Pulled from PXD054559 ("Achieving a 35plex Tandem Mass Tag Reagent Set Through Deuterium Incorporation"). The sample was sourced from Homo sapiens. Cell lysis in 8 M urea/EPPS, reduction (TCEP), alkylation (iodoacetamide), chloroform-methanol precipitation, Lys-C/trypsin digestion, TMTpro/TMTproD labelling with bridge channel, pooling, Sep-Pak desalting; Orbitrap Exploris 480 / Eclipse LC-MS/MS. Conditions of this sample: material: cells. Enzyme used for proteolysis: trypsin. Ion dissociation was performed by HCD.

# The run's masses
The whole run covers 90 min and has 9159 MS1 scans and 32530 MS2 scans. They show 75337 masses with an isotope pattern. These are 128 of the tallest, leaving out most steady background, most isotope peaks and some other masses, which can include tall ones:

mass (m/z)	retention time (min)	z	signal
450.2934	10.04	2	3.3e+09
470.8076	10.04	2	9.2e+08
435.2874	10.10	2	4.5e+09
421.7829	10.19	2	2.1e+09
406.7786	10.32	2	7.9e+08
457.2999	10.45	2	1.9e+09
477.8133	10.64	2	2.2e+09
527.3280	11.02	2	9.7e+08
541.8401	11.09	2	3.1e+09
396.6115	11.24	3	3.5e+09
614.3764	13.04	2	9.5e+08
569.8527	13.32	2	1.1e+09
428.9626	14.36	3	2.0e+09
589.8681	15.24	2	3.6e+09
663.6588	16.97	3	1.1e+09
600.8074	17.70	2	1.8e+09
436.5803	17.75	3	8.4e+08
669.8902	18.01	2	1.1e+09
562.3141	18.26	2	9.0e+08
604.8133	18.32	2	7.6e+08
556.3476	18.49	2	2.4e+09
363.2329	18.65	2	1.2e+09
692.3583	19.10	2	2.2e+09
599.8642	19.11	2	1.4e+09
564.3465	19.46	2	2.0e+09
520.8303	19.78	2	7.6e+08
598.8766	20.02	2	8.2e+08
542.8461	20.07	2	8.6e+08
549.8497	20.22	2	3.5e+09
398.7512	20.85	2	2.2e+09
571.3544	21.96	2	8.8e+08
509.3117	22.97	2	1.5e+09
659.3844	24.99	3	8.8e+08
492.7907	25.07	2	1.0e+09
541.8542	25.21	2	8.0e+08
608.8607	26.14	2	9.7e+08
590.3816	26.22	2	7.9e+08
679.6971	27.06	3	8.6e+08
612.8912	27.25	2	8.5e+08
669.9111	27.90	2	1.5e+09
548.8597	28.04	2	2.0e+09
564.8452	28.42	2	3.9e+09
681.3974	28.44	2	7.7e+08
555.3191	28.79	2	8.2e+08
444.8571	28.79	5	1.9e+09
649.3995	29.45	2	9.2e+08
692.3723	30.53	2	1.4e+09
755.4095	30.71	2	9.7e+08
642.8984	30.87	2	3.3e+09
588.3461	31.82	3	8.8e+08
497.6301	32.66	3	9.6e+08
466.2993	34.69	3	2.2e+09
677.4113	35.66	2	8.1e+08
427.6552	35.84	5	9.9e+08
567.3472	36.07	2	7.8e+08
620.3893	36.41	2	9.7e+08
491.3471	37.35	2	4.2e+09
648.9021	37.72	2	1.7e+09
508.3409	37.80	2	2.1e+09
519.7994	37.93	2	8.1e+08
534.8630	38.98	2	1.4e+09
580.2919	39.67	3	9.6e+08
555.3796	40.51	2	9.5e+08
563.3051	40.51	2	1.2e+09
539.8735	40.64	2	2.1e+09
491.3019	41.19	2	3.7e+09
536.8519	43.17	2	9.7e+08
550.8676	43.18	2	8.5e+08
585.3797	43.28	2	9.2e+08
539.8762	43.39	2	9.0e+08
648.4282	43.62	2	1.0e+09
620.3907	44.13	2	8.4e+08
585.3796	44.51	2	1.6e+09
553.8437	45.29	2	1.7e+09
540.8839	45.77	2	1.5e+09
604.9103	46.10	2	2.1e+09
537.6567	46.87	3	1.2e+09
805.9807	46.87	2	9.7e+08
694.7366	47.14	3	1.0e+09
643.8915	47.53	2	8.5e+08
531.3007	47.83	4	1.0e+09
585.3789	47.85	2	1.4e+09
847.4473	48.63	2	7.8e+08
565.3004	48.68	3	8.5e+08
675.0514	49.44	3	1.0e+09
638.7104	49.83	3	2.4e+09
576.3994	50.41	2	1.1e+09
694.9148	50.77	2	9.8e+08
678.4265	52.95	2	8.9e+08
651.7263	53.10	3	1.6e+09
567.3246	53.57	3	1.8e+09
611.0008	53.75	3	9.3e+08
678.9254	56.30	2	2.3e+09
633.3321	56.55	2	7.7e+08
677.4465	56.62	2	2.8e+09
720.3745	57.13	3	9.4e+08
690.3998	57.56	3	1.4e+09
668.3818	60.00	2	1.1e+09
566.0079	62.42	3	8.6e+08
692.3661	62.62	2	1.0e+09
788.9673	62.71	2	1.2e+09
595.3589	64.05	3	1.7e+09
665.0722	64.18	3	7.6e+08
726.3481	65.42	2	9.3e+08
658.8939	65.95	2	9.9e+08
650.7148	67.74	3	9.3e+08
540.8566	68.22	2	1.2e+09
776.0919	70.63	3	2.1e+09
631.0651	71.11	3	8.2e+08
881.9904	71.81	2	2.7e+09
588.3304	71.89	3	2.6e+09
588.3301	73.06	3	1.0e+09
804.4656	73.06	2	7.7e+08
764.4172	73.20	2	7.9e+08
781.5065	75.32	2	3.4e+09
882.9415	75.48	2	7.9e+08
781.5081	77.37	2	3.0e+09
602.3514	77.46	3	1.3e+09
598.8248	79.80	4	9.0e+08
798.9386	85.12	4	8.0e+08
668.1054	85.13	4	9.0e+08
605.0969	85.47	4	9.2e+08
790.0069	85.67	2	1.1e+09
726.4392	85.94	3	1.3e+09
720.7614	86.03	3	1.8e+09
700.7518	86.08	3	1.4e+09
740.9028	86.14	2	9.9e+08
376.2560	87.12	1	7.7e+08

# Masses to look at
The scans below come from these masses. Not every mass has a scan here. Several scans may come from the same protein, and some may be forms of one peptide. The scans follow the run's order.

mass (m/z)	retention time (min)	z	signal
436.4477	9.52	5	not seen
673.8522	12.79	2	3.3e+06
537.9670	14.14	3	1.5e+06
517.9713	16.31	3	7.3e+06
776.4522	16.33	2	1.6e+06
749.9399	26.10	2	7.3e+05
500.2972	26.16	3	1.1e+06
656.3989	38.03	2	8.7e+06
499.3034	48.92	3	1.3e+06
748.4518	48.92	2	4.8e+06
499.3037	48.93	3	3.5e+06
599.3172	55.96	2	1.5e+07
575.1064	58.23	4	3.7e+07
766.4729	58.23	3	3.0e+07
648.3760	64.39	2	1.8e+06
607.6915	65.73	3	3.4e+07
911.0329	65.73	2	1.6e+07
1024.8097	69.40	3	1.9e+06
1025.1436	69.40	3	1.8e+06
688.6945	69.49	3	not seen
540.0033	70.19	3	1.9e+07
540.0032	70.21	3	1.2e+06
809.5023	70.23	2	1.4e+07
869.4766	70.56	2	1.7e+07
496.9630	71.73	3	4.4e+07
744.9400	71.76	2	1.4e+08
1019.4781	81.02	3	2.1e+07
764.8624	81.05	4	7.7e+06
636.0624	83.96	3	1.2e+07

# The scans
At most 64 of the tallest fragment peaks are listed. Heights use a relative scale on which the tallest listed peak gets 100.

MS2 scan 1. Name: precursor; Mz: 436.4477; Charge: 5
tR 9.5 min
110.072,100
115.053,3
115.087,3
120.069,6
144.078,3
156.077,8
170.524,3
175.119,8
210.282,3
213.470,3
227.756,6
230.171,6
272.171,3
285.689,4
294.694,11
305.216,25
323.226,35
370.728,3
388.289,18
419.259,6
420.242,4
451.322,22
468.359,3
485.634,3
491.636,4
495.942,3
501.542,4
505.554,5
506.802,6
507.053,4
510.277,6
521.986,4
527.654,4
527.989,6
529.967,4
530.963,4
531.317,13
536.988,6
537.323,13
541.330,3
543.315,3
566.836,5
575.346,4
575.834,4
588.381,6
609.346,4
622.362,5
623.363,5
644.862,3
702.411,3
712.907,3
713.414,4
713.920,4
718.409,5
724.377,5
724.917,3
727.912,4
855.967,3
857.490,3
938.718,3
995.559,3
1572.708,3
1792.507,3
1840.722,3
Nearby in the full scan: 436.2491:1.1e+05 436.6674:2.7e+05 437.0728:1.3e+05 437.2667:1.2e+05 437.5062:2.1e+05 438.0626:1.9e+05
Annotated peaks: nothing assigned
Top hit: not identified

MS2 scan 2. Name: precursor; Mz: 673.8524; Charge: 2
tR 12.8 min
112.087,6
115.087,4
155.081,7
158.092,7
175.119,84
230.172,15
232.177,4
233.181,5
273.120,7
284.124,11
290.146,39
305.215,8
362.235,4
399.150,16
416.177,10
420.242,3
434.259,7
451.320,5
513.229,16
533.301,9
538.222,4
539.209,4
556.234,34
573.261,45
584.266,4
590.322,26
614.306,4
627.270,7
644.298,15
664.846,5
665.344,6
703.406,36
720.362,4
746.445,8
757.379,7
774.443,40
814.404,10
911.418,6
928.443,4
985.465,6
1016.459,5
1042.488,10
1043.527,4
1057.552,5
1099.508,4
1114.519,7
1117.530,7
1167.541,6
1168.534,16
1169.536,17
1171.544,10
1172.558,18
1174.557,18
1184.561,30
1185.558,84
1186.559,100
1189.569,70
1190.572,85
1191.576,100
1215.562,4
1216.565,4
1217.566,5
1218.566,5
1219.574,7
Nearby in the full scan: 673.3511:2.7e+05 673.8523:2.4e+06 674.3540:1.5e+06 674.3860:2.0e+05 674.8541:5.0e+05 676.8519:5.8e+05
Annotated peaks: 112.087 imm R-NH3; 158.092 y1-NH3; 175.119 y1; 273.120 y2-NH3; 284.124 int. PGE; 290.146 y2; 305.215 intact tag; 362.235 b1; 399.150 int. PGED; 533.301 b3; 556.234 y5-NH3; 573.261 y5; 590.322 b4; 627.270 y6-NH3; 644.298 y6; 664.846 p-H2O^2; 665.344 p-NH3^2; 703.406 b5; 746.445 a6; 757.379 y7; 774.443 b6; 814.404 y8; 911.418 y9-NH3; 928.443 y9; 985.465 y10; 1057.552 b9
Top hit: [TMTpro]-GGNGLAPGEDR
Chance of being right: 0.99
From: N-acetylgalactosaminyltransferase 7 (GALNT7, Q86SF2)

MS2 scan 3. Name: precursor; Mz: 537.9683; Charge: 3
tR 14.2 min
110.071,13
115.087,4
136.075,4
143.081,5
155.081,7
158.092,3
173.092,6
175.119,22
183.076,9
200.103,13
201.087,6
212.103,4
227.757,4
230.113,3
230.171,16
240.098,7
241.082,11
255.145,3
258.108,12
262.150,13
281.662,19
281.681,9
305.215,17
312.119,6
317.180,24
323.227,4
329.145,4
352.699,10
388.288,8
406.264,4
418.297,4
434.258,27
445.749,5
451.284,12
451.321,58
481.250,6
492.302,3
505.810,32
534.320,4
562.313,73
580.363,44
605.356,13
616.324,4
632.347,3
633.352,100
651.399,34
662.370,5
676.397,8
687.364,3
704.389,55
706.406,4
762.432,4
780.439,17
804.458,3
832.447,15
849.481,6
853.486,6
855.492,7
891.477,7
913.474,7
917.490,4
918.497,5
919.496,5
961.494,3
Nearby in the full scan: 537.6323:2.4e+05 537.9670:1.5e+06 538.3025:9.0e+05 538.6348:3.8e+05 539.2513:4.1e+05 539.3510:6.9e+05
Annotated peaks: 115.087 int. AA-CO; 143.081 int. AA; 173.092 int. EA-CO; 183.076 int. EA-H2O; 200.103 int. QA; 201.087 int. EA; 230.113 int. QE-CO; 240.098 int. QE-H2O; 258.108 int. QE; 281.681 y2-H2O^2; 305.215 intact tag; 329.145 int. AQE; 406.264 a1; 434.258 b1; 445.749 y5-H2O^2; 451.321 y1; 534.320 a2; 562.313 b2; 580.363 y2; 605.356 a3; 616.324 b3-NH3; 633.352 b3; 651.399 y3; 676.397 a4; 687.364 b4-NH3; 704.389 b4; 762.432 y4-H2O; 780.439 y4; 804.458 a5; 832.447 b5; 891.477 y5-NH3; 961.494 b6
Top hit: [TMTpro]-EQAAQEAEK[TMTpro]
Chance of being right: 0.99
From: Motor neuron and pancreas homeobox protein 1 (MNX1, P50219)

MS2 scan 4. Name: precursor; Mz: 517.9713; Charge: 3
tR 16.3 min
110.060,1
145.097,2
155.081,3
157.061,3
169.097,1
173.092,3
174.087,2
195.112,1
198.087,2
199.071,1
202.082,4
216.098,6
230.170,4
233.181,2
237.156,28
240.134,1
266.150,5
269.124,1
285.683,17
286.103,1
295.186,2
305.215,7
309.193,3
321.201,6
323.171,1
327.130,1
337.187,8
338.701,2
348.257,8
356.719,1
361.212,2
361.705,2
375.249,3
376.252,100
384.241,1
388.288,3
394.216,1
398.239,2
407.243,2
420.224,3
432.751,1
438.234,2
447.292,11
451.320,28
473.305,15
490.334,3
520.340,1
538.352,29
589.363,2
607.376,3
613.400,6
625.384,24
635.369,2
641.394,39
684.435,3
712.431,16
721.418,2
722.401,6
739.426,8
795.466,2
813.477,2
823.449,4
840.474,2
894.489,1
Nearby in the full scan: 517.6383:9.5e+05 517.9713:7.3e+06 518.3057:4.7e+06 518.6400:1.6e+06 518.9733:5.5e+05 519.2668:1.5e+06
Annotated peaks: 145.097 int. AT-CO; 155.081 int. AT-H2O; 169.097 int. PA; 173.092 int. AT; 174.087 int. NS-CO; 195.112 int. PP; 198.087 int. TN-H2O; 202.082 int. NS; 216.098 int. TN; 240.134 int. PAA; 266.150 int. PPA; 305.215 intact tag; 337.187 int. PPAA; 348.257 a1; 361.212 y4-H2O^2; 361.705 y4-NH3^2; 376.252 b1; 438.234 int. PPAAT; 451.320 y1; 473.305 b2; 520.340 y2-H2O; 538.352 y2; 607.376 y3-H2O; 613.400 a4; 625.384 y3; 641.394 b4; 684.435 a5; 712.431 b5; 721.418 y4-H2O; 722.401 y4-NH3; 739.426 y4; 795.466 b6-H2O; 813.477 b6; 823.449 y5-NH3; 840.474 y5; 894.489 y6-NH3
Top hit: [TMTpro]-APPAATNSSK[TMTpro]
Chance of being right: 0.99
From: Nucleolar transcription factor 1 (UBTF, P17480)

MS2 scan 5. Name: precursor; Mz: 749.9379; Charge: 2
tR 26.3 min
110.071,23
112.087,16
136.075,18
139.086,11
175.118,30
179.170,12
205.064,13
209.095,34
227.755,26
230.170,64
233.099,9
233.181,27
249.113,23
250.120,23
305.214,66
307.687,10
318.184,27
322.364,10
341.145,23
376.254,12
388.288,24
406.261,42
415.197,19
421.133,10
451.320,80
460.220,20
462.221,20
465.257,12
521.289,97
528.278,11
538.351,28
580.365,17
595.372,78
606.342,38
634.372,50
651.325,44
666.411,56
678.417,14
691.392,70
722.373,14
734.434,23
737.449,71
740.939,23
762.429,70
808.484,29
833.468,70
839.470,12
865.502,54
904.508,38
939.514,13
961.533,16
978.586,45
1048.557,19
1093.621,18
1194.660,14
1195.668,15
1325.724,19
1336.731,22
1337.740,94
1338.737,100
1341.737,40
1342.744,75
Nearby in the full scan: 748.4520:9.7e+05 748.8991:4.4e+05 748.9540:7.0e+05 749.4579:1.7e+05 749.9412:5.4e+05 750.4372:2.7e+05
Annotated peaks: 305.214 intact tag; 406.261 b1; 451.320 y1; 521.289 b2; 538.351 y2; 595.372 y3; 634.372 b3; 666.411 y4; 691.392 b4; 734.434 a5; 737.449 y5; 740.939 p-H2O^2; 762.429 b5; 808.484 y6; 833.468 b6; 865.502 y7; 904.508 b7; 961.533 b8; 978.586 y8; 1048.557 b9; 1093.621 y9
Top hit: [TMTpro]-TDLGAAAGSK[TMTpro]
Chance of being right: 0.99
From: H/ACA ribonucleoprotein complex subunit 2 (NHP2, Q9NX24)

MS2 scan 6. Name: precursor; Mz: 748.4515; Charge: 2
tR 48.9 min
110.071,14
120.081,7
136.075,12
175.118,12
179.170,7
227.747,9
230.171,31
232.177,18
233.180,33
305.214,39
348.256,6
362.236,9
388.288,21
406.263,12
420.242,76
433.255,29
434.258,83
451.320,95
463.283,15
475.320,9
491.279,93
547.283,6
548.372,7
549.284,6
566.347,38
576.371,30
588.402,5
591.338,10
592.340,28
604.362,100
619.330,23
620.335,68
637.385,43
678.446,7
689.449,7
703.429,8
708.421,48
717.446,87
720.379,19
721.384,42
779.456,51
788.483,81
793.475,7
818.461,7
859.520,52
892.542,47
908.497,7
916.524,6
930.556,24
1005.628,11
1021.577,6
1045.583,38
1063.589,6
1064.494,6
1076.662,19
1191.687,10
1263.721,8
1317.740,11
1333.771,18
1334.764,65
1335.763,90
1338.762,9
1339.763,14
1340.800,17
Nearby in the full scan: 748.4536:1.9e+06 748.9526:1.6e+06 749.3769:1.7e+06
Annotated peaks: 305.214 intact tag; 420.242 b1; 451.320 y1; 463.283 a2; 491.279 b2; 566.347 y2; 576.371 a3; 604.362 b3; 637.385 y3; 689.449 a4; 708.421 y4; 717.446 b4; 779.456 y5; 788.483 b5; 859.520 b6; 892.542 y6; 930.556 b7; 1005.628 y7; 1045.583 b8; 1076.662 y8
Top hit: [TMTpro]-DAILAAADK[TMTpro]
Chance of being right: 0.99
From: Kynurenine/alpha-aminoadipate aminotransferase, mitochondrial (AADAT, Q8N5Z0)

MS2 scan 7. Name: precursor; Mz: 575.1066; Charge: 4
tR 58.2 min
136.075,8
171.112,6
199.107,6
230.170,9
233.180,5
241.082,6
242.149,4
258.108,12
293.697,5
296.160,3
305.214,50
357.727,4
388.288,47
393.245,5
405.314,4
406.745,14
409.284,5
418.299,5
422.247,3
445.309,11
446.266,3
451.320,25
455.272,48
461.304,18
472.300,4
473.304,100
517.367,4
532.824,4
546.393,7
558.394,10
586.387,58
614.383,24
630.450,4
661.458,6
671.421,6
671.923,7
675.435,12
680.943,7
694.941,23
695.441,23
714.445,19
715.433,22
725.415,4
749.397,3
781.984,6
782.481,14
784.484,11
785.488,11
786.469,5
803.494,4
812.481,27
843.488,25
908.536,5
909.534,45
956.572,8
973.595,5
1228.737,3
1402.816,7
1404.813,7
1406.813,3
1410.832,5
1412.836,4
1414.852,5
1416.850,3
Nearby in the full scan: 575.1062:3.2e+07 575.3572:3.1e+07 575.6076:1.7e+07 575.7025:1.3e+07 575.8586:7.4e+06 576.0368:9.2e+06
Annotated peaks: 136.075 imm Y; 171.112 int. PT-CO; 199.107 int. PT; 242.149 int. IQ; 258.108 int. QE; 296.160 int. PPT; 305.214 intact tag; 406.745 y4^2; 445.309 a2; 446.266 y5-H2O^2; 451.320 y1; 455.272 y5^2; 473.304 b2; 546.393 int. LK[TMTpro]; 558.394 a3; 586.387 b3; 614.383 y2; 671.421 y6^2; 671.923 y6^2 isotope; 675.435 int. ELK[TMTpro]; 694.941 b7^2; 695.441 b7^2 isotope; 714.445 b4; 715.433 y3; 803.494 int. QELK[TMTpro]; 812.481 y4; 843.488 b5; 909.534 y5; 956.572 b6
Top hit: [TMTpro]-PAIQELK[TMTpro]PPTYK[TMTpro]
Chance of being right: 0.99
From: Small ribosomal subunit protein mS22 (MRPS22, P82650)

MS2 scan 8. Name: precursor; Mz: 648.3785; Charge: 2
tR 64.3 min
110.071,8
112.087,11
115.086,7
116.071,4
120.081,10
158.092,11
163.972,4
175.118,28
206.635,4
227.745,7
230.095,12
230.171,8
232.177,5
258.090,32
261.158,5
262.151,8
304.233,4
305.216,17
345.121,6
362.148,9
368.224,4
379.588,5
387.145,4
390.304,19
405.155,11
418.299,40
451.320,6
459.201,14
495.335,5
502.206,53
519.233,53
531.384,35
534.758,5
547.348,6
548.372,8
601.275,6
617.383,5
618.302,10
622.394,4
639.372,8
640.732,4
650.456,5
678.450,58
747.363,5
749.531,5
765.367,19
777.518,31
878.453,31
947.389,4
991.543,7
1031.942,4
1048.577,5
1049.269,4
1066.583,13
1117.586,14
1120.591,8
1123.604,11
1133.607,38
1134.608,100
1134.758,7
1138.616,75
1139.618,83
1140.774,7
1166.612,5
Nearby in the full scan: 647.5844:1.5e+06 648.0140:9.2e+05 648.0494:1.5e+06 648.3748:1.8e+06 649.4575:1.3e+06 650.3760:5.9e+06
Annotated peaks: 112.087 imm R-NH3; 120.081 imm F; 158.092 y1-NH3; 175.118 y1; 230.095 int. PC[Carbamidomethyl]-CO; 258.090 int. PC[Carbamidomethyl]; 261.158 int. LF; 262.151 y2; 305.216 intact tag; 345.121 int. PC[Carbamidomethyl]S; 390.304 a1; 405.155 y3-NH3; 418.299 b1; 502.206 y4-NH3; 519.233 y4; 531.384 b2; 601.275 y5-NH3; 618.302 y5; 639.372 p-H2O^2; 650.456 a3; 678.450 b3; 747.363 y6-H2O; 765.367 y6; 777.518 b4; 878.453 y7
Top hit: [TMTpro]-LLFVPC[Carbamidomethyl]SR
Chance of being right: 0.99
From: N-acetylgalactosaminyltransferase 7 (GALNT7, Q86SF2)

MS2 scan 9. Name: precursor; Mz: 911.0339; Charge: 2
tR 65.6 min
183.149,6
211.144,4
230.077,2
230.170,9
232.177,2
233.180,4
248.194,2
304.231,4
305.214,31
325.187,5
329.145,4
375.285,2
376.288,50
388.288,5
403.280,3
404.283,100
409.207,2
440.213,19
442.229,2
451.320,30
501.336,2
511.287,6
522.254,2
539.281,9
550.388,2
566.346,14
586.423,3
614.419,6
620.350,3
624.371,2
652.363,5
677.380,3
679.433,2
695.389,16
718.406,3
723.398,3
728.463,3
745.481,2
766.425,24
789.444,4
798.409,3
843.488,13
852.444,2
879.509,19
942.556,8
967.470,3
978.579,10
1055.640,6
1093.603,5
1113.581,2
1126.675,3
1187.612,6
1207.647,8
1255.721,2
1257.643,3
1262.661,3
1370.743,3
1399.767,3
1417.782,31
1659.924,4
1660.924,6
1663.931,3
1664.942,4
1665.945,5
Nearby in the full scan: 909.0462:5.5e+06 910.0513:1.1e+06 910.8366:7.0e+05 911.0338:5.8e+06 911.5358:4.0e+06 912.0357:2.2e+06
Annotated peaks: 183.149 int. PI-CO; 211.144 int. PI; 230.077 int. ND; 305.214 intact tag; 325.187 int. PIN; 329.145 int. NDV; 376.288 a1; 404.283 b1; 440.213 int. PIND; 442.229 int. INDV; 451.320 y1; 501.336 b2; 539.281 int. PINDV; 566.346 y2; 586.423 a3; 614.419 b3; 652.363 int. PINDVL; 677.380 y3-H2O; 695.389 y3; 728.463 b4; 766.425 y4; 843.488 b5; 879.509 y5; 942.556 b6; 978.579 y6; 1055.640 b7; 1093.603 y7; 1126.675 b8; 1207.647 y8; 1255.721 b9; 1370.743 b10; 1399.767 y10-H2O; 1417.782 y10
Top hit: [TMTpro]-VPINDVLAEDK[TMTpro]
Chance of being right: 0.99
From: Small ribosomal subunit protein mS22 (MRPS22, P82650)

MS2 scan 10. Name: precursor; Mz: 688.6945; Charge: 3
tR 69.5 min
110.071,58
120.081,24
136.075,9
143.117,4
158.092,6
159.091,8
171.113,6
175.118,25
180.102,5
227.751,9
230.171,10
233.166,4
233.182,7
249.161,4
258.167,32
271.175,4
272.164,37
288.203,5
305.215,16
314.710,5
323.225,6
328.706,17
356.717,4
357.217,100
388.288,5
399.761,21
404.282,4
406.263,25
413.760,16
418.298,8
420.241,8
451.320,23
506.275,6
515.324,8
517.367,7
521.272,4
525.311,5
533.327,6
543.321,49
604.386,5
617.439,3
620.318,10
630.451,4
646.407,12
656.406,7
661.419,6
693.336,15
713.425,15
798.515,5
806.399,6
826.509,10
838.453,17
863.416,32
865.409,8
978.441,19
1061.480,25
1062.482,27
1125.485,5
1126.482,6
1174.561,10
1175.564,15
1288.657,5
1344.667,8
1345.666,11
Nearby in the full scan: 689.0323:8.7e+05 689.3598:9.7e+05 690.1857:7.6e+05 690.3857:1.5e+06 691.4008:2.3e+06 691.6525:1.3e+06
Annotated peaks: 110.071 imm H; 143.117 int. LG-CO; 158.092 y1-NH3; 159.091 imm W; 171.113 int. LG; 175.118 y1; 271.175 y2-NH3; 272.164 b2^2; 288.203 y2; 305.215 intact tag; 328.706 b3^2; 357.217 b4^2; 406.263 b1; 413.760 b5^2; 506.275 y4; 515.324 a2; 525.311 b2-H2O; 543.321 b2; 620.318 y5; 656.406 b3; 713.425 b4; 798.515 a5; 806.399 y6; 826.509 b5; 863.416 y7; 978.441 y8; 1061.480 y9-CH4SO; 1062.482 y9-CH4SO isotope; 1125.485 y9; 1126.482 y9 isotope; 1174.561 y10-CH4SO; 1344.667 y12-CH4SO; 1345.666 y12-CH4SO isotope
Top hit: [TMTpro]-THLGLIM[Oxidation]DGWNSMIR
Chance of being right: 0.99
From: Phosphatidylinositol-3-phosphatase SAC1 (SACM1L, Q9NTJ5)

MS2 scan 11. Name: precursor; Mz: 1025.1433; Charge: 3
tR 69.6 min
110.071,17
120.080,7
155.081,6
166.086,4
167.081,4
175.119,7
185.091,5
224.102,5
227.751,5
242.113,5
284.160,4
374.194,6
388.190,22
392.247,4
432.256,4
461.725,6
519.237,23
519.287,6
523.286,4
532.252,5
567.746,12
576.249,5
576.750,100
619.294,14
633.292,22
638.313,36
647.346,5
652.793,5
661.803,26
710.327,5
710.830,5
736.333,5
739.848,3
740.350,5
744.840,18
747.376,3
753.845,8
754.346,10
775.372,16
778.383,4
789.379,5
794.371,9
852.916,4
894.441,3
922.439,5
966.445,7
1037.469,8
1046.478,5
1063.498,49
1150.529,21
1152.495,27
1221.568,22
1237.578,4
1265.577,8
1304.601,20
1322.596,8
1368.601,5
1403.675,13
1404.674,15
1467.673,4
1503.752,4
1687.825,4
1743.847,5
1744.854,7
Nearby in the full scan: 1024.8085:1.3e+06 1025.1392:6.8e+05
Annotated peaks: 110.071 imm H; 120.080 imm F; 155.081 int. GP; 167.081 int. PS-H2O; 175.119 y1; 185.091 int. PS; 224.102 int. GPS-H2O; 242.113 int. GPS; 284.160 int. PSV; 388.190 b4^2; 392.247 b1; 432.256 y4; 461.725 b5^2; 519.237 b6^2; 519.287 y5; 523.286 b2; 532.252 y10^2; 567.746 b7-H2O^2; 576.750 b7^2; 633.292 b8^2; 638.313 b3; 647.346 y6; 652.793 b9-H2O^2; 661.803 b9^2; 710.327 b10^2; 710.830 b10^2 isotope; 744.840 b11-H2O^2; 747.376 a4; 753.845 b11^2; 754.346 b11^2 isotope; 775.372 b4; 778.383 y7; 794.371 b12-H2O^2; 852.916 b13^2; 894.441 a5; 922.439 b5; 966.445 y9; 1037.469 b6; 1046.478 y10-NH3; 1063.498 y10; 1150.529 y11; 1152.495 b7; 1221.568 y12; 1237.578 a8; 1265.577 b8; 1304.601 y13-CH4SO; 1322.596 b9; 1368.601 y13; 1403.675 y14-CH4SO; 1404.674 y14-CH4SO isotope; 1467.673 y14; 1743.847 y18-CH4SO; 1744.854 y18-CH4SO isotope
Top hit: [TMTpro]-SMDHFDDIGPSVVM[Oxidation]ASPGMMQSGLSR isolated at M+1
Chance of being right: 0.99
From: Cleavage and polyadenylation specificity factor subunit 3 (CPSF3, Q9UKF6)

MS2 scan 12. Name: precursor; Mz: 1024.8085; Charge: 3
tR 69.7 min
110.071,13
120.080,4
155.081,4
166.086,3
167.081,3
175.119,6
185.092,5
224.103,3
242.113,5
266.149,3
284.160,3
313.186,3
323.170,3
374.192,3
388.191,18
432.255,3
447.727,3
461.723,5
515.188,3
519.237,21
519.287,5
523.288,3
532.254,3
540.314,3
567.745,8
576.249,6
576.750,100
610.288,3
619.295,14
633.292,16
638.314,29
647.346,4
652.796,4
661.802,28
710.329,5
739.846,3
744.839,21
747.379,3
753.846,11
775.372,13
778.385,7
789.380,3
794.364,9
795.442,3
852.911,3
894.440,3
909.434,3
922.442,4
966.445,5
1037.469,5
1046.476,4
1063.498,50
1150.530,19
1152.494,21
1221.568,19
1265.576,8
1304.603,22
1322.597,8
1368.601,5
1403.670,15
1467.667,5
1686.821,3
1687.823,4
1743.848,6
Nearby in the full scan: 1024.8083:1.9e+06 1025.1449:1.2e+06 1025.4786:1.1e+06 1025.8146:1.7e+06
Annotated peaks: 110.071 imm H; 120.080 imm F; 155.081 int. GP; 167.081 int. PS-H2O; 175.119 y1; 185.092 int. PS; 224.103 int. GPS-H2O; 242.113 int. GPS; 266.149 int. PSV-H2O; 284.160 int. PSV; 388.191 b4^2; 432.255 y4; 461.723 b5^2; 515.188 int. DHFD; 519.237 b6^2; 519.287 y5; 523.288 b2; 532.254 y10^2; 567.745 b7-H2O^2; 576.750 b7^2; 633.292 b8^2; 638.314 b3; 647.346 y6; 652.796 b9-H2O^2; 661.802 b9^2; 710.329 b10^2; 744.839 b11-H2O^2; 747.379 a4; 753.846 b11^2; 775.372 b4; 778.385 y7; 852.911 b13^2; 894.440 a5; 909.434 y8; 922.442 b5; 966.445 y9; 1037.469 b6; 1046.476 y10-NH3; 1063.498 y10; 1150.530 y11; 1152.494 b7; 1221.568 y12; 1265.576 b8; 1304.603 y13-CH4SO; 1322.597 b9; 1368.601 y13; 1403.670 y14-CH4SO; 1467.667 y14; 1686.821 b13-H2O; 1687.823 b13-H2O isotope; 1743.848 y18-CH4SO
Top hit: [TMTpro]-SMDHFDDIGPSVVM[Oxidation]ASPGMMQSGLSR
Chance of being right: 0.99
From: Cleavage and polyadenylation specificity factor subunit 3 (CPSF3, Q9UKF6)

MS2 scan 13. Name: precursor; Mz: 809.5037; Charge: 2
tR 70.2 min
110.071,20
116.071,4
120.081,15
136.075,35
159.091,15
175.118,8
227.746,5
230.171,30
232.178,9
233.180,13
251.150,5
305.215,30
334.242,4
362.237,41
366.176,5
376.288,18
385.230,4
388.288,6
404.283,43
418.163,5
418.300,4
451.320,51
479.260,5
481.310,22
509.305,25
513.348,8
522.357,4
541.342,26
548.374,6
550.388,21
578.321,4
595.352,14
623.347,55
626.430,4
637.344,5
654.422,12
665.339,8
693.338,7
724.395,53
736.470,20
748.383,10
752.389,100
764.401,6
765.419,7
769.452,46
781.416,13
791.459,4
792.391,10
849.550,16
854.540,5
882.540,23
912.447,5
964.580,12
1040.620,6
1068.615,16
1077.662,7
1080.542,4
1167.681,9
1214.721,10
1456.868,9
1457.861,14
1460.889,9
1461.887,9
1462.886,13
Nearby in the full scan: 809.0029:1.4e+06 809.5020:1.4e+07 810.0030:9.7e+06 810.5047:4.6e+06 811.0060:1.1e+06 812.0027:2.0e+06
Annotated peaks: 110.071 imm H; 159.091 imm W; 305.215 intact tag; 366.176 int. HLD; 376.288 a1; 385.230 b4^2; 404.283 b1; 451.320 y1; 479.260 int. HLDL; 513.348 a2; 541.342 b2; 550.388 y2; 626.430 a3; 654.422 b3; 736.470 y3; 769.452 b4; 849.550 y4; 854.540 a5; 882.540 b5; 964.580 y5; 1040.620 a6; 1068.615 b6; 1077.662 y6; 1167.681 b7; 1214.721 y7
Top hit: [TMTpro]-VHLDLWVK[TMTpro]
Chance of being right: 0.99
From: Nucleolar transcription factor 1 (UBTF, P17480)

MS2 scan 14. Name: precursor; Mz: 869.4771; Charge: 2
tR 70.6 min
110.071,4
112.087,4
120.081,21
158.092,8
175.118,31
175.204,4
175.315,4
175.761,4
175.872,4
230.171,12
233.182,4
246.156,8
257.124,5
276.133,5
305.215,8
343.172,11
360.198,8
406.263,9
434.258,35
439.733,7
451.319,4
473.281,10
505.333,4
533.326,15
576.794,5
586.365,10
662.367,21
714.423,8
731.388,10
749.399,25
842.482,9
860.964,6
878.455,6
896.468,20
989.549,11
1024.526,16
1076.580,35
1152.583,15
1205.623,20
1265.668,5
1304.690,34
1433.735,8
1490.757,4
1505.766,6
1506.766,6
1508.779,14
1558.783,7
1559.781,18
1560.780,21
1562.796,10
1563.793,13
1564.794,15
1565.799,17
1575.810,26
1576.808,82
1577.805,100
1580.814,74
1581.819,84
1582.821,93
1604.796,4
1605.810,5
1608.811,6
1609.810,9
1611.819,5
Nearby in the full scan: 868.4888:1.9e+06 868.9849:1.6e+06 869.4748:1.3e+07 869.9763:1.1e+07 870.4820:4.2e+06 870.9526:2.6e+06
Annotated peaks: 112.087 imm R-NH3; 120.081 imm F; 158.092 y1-NH3; 175.118 y1; 246.156 y2; 305.215 intact tag; 343.172 y3-NH3; 360.198 y3; 406.263 a1; 434.258 b1; 473.281 y4; 505.333 a2; 533.326 b2; 586.365 y5; 662.367 b3; 714.423 y6; 731.388 b4-H2O; 749.399 b4; 842.482 y7; 860.964 p-NH3^2; 878.455 b5-H2O; 896.468 b5; 989.549 y8; 1024.526 b6; 1076.580 y9; 1152.583 b7; 1205.623 y10; 1265.668 b8; 1304.690 y11
Top hit: [TMTpro]-EVESFQQLLNAR
Chance of being right: 0.99
From: Vacuolar protein sorting-associated protein 52 homolog (VPS52, Q8N1B4)

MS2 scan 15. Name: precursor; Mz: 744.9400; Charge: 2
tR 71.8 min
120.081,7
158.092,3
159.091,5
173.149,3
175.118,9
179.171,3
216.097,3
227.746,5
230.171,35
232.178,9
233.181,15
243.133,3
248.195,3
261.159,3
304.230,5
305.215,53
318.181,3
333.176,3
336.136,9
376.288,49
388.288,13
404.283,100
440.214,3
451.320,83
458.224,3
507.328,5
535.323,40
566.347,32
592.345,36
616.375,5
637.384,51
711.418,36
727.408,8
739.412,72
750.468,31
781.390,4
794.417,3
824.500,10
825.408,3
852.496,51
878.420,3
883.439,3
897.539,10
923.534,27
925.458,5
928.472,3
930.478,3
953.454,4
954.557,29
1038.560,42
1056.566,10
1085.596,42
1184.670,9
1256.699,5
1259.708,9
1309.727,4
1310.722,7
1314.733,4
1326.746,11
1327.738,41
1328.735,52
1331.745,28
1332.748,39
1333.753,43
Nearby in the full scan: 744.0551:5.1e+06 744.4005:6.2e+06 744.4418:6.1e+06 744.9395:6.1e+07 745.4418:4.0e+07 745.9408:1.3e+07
Annotated peaks: 120.081 imm F; 261.159 int. FL; 305.215 intact tag; 318.181 int. GFL; 336.136 int. MGF; 376.288 a1; 404.283 b1; 451.320 y1; 507.328 a2; 535.323 b2; 566.347 y2; 592.345 b3; 637.384 y3; 711.418 a4; 739.412 b4; 750.468 y4; 824.500 a5; 852.496 b5; 897.539 y5; 923.534 b6; 954.557 y6; 1038.560 b7; 1085.596 y7
Top hit: [TMTpro]-VMGFLADK[TMTpro]
Chance of being right: 0.99
From: Cleavage and polyadenylation specificity factor subunit 3 (CPSF3, Q9UKF6)

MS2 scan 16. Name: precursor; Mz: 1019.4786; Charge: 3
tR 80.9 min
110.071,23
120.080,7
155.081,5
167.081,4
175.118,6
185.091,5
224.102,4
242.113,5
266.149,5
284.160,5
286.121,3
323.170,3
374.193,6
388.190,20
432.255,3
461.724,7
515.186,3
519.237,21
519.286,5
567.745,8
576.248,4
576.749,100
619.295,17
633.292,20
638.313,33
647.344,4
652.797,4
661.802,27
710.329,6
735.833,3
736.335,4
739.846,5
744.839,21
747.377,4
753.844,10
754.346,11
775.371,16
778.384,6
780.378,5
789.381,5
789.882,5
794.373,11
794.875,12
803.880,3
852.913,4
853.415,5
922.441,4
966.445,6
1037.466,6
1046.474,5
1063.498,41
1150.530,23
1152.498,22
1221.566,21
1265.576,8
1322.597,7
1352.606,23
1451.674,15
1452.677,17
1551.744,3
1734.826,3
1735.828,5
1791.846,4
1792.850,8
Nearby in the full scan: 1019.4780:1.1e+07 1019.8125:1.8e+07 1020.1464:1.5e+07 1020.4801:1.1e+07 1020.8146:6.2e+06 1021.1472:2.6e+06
Against scan 12, the neutral mass is about 15.99 Da lighter. The peaks in common include that scan's y4, y5, y6, y7, y9, y10, y11 and y12. Moved by the same mass: that scan's y13 to 1352.606, y14 to 1451.674.
Annotated peaks: 110.071 imm H; 120.080 imm F; 155.081 int. GP; 167.081 int. PS-H2O; 175.118 y1; 185.091 int. PS; 224.102 int. GPS-H2O; 242.113 int. GPS; 266.149 int. PSV-H2O; 284.160 int. PSV; 286.121 int. PGM; 388.190 b4^2; 432.255 y4; 461.724 b5^2; 515.186 int. DHFD; 519.237 b6^2; 519.286 y5; 567.745 b7-H2O^2; 576.749 b7^2; 633.292 b8^2; 638.313 b3; 647.344 y6; 652.797 b9-H2O^2; 661.802 b9^2; 710.329 b10^2; 744.839 b11-H2O^2; 747.377 a4; 753.844 b11^2; 754.346 b11^2 isotope; 775.371 b4; 778.384 y7; 794.373 b12-H2O^2; 794.875 b12-H2O^2 isotope; 852.913 b13^2; 853.415 b13^2 isotope; 922.441 b5; 966.445 y9; 1037.466 b6; 1046.474 y10-NH3; 1063.498 y10; 1150.530 y11; 1152.498 b7; 1221.566 y12; 1265.576 b8; 1322.597 b9; 1352.606 y13; 1451.674 y14; 1452.677 y14 isotope; 1734.826 y17; 1735.828 y17 isotope; 1791.846 y18; 1792.850 y18 isotope
Top hit: [TMTpro]-SMDHFDDIGPSVVMASPGMMQSGLSR
Chance of being right: 0.99
From: Cleavage and polyadenylation specificity factor subunit 3 (CPSF3, Q9UKF6)

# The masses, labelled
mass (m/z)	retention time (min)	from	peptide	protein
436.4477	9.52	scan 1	not assigned	-
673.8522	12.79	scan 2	[TMTpro]-GGNGLAPGEDR	GALNT7
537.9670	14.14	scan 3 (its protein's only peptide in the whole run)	[TMTpro]-EQAAQEAEK[TMTpro]	MNX1 (rests on one peptide)
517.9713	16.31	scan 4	[TMTpro]-APPAATNSSK[TMTpro]	UBTF
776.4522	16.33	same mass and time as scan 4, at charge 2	[TMTpro]-APPAATNSSK[TMTpro]	UBTF
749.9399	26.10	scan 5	[TMTpro]-TDLGAAAGSK[TMTpro]	NHP2
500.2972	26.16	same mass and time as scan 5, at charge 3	[TMTpro]-TDLGAAAGSK[TMTpro]	NHP2
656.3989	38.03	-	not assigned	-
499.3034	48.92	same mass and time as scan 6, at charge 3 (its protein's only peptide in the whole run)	[TMTpro]-DAILAAADK[TMTpro]	AADAT (rests on one peptide)
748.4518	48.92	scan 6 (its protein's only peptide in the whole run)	[TMTpro]-DAILAAADK[TMTpro]	AADAT (rests on one peptide)
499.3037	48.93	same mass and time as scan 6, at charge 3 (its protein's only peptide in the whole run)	[TMTpro]-DAILAAADK[TMTpro]	AADAT (rests on one peptide)
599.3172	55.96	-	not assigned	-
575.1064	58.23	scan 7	[TMTpro]-PAIQELK[TMTpro]PPTYK[TMTpro]	MRPS22
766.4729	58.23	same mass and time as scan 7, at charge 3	[TMTpro]-PAIQELK[TMTpro]PPTYK[TMTpro]	MRPS22
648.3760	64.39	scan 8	[TMTpro]-LLFVPC[Carbamidomethyl]SR	GALNT7
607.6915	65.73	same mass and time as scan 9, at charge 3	[TMTpro]-VPINDVLAEDK[TMTpro]	MRPS22
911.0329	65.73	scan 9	[TMTpro]-VPINDVLAEDK[TMTpro]	MRPS22
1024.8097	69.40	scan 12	[TMTpro]-SMDHFDDIGPSVVM[Oxidation]ASPGMMQSGLSR	CPSF3
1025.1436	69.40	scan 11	[TMTpro]-SMDHFDDIGPSVVM[Oxidation]ASPGMMQSGLSR isolated at M+1	CPSF3
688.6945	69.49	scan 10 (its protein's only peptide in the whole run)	[TMTpro]-THLGLIM[Oxidation]DGWNSMIR	SACM1L (rests on one peptide)
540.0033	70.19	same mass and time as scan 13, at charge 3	[TMTpro]-VHLDLWVK[TMTpro]	UBTF
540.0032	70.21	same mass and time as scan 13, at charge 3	[TMTpro]-VHLDLWVK[TMTpro]	UBTF
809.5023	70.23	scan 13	[TMTpro]-VHLDLWVK[TMTpro]	UBTF
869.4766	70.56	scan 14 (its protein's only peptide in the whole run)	[TMTpro]-EVESFQQLLNAR	VPS52 (rests on one peptide)
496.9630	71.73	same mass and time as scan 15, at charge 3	[TMTpro]-VMGFLADK[TMTpro]	CPSF3
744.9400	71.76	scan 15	[TMTpro]-VMGFLADK[TMTpro]	CPSF3
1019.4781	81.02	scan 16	[TMTpro]-SMDHFDDIGPSVVMASPGMMQSGLSR	CPSF3
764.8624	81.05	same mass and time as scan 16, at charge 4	[TMTpro]-SMDHFDDIGPSVVMASPGMMQSGLSR	CPSF3
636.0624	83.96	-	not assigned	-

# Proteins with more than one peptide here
- Scans 2 and 8: 2 peptides of N-acetylgalactosaminyltransferase 7 (GALNT7, Q86SF2). These scans cover residues 55-65 and 430-437 of its 657 residues.
- Scans 4 and 13: 2 peptides of Nucleolar transcription factor 1 (UBTF, P17480). These scans cover residues 550-559 and 628-635 of its 764 residues.
- Scans 7 and 9: 2 peptides of Small ribosomal subunit protein mS22 (MRPS22, P82650). These scans cover residues 93-104 and 136-146 of its 360 residues.
- Scans 11, 12, 15 and 16: 2 peptides of Cleavage and polyadenylation specificity factor subunit 3 (CPSF3, Q9UKF6). These scans cover residues 313-338 and 466-473 of its 684 residues.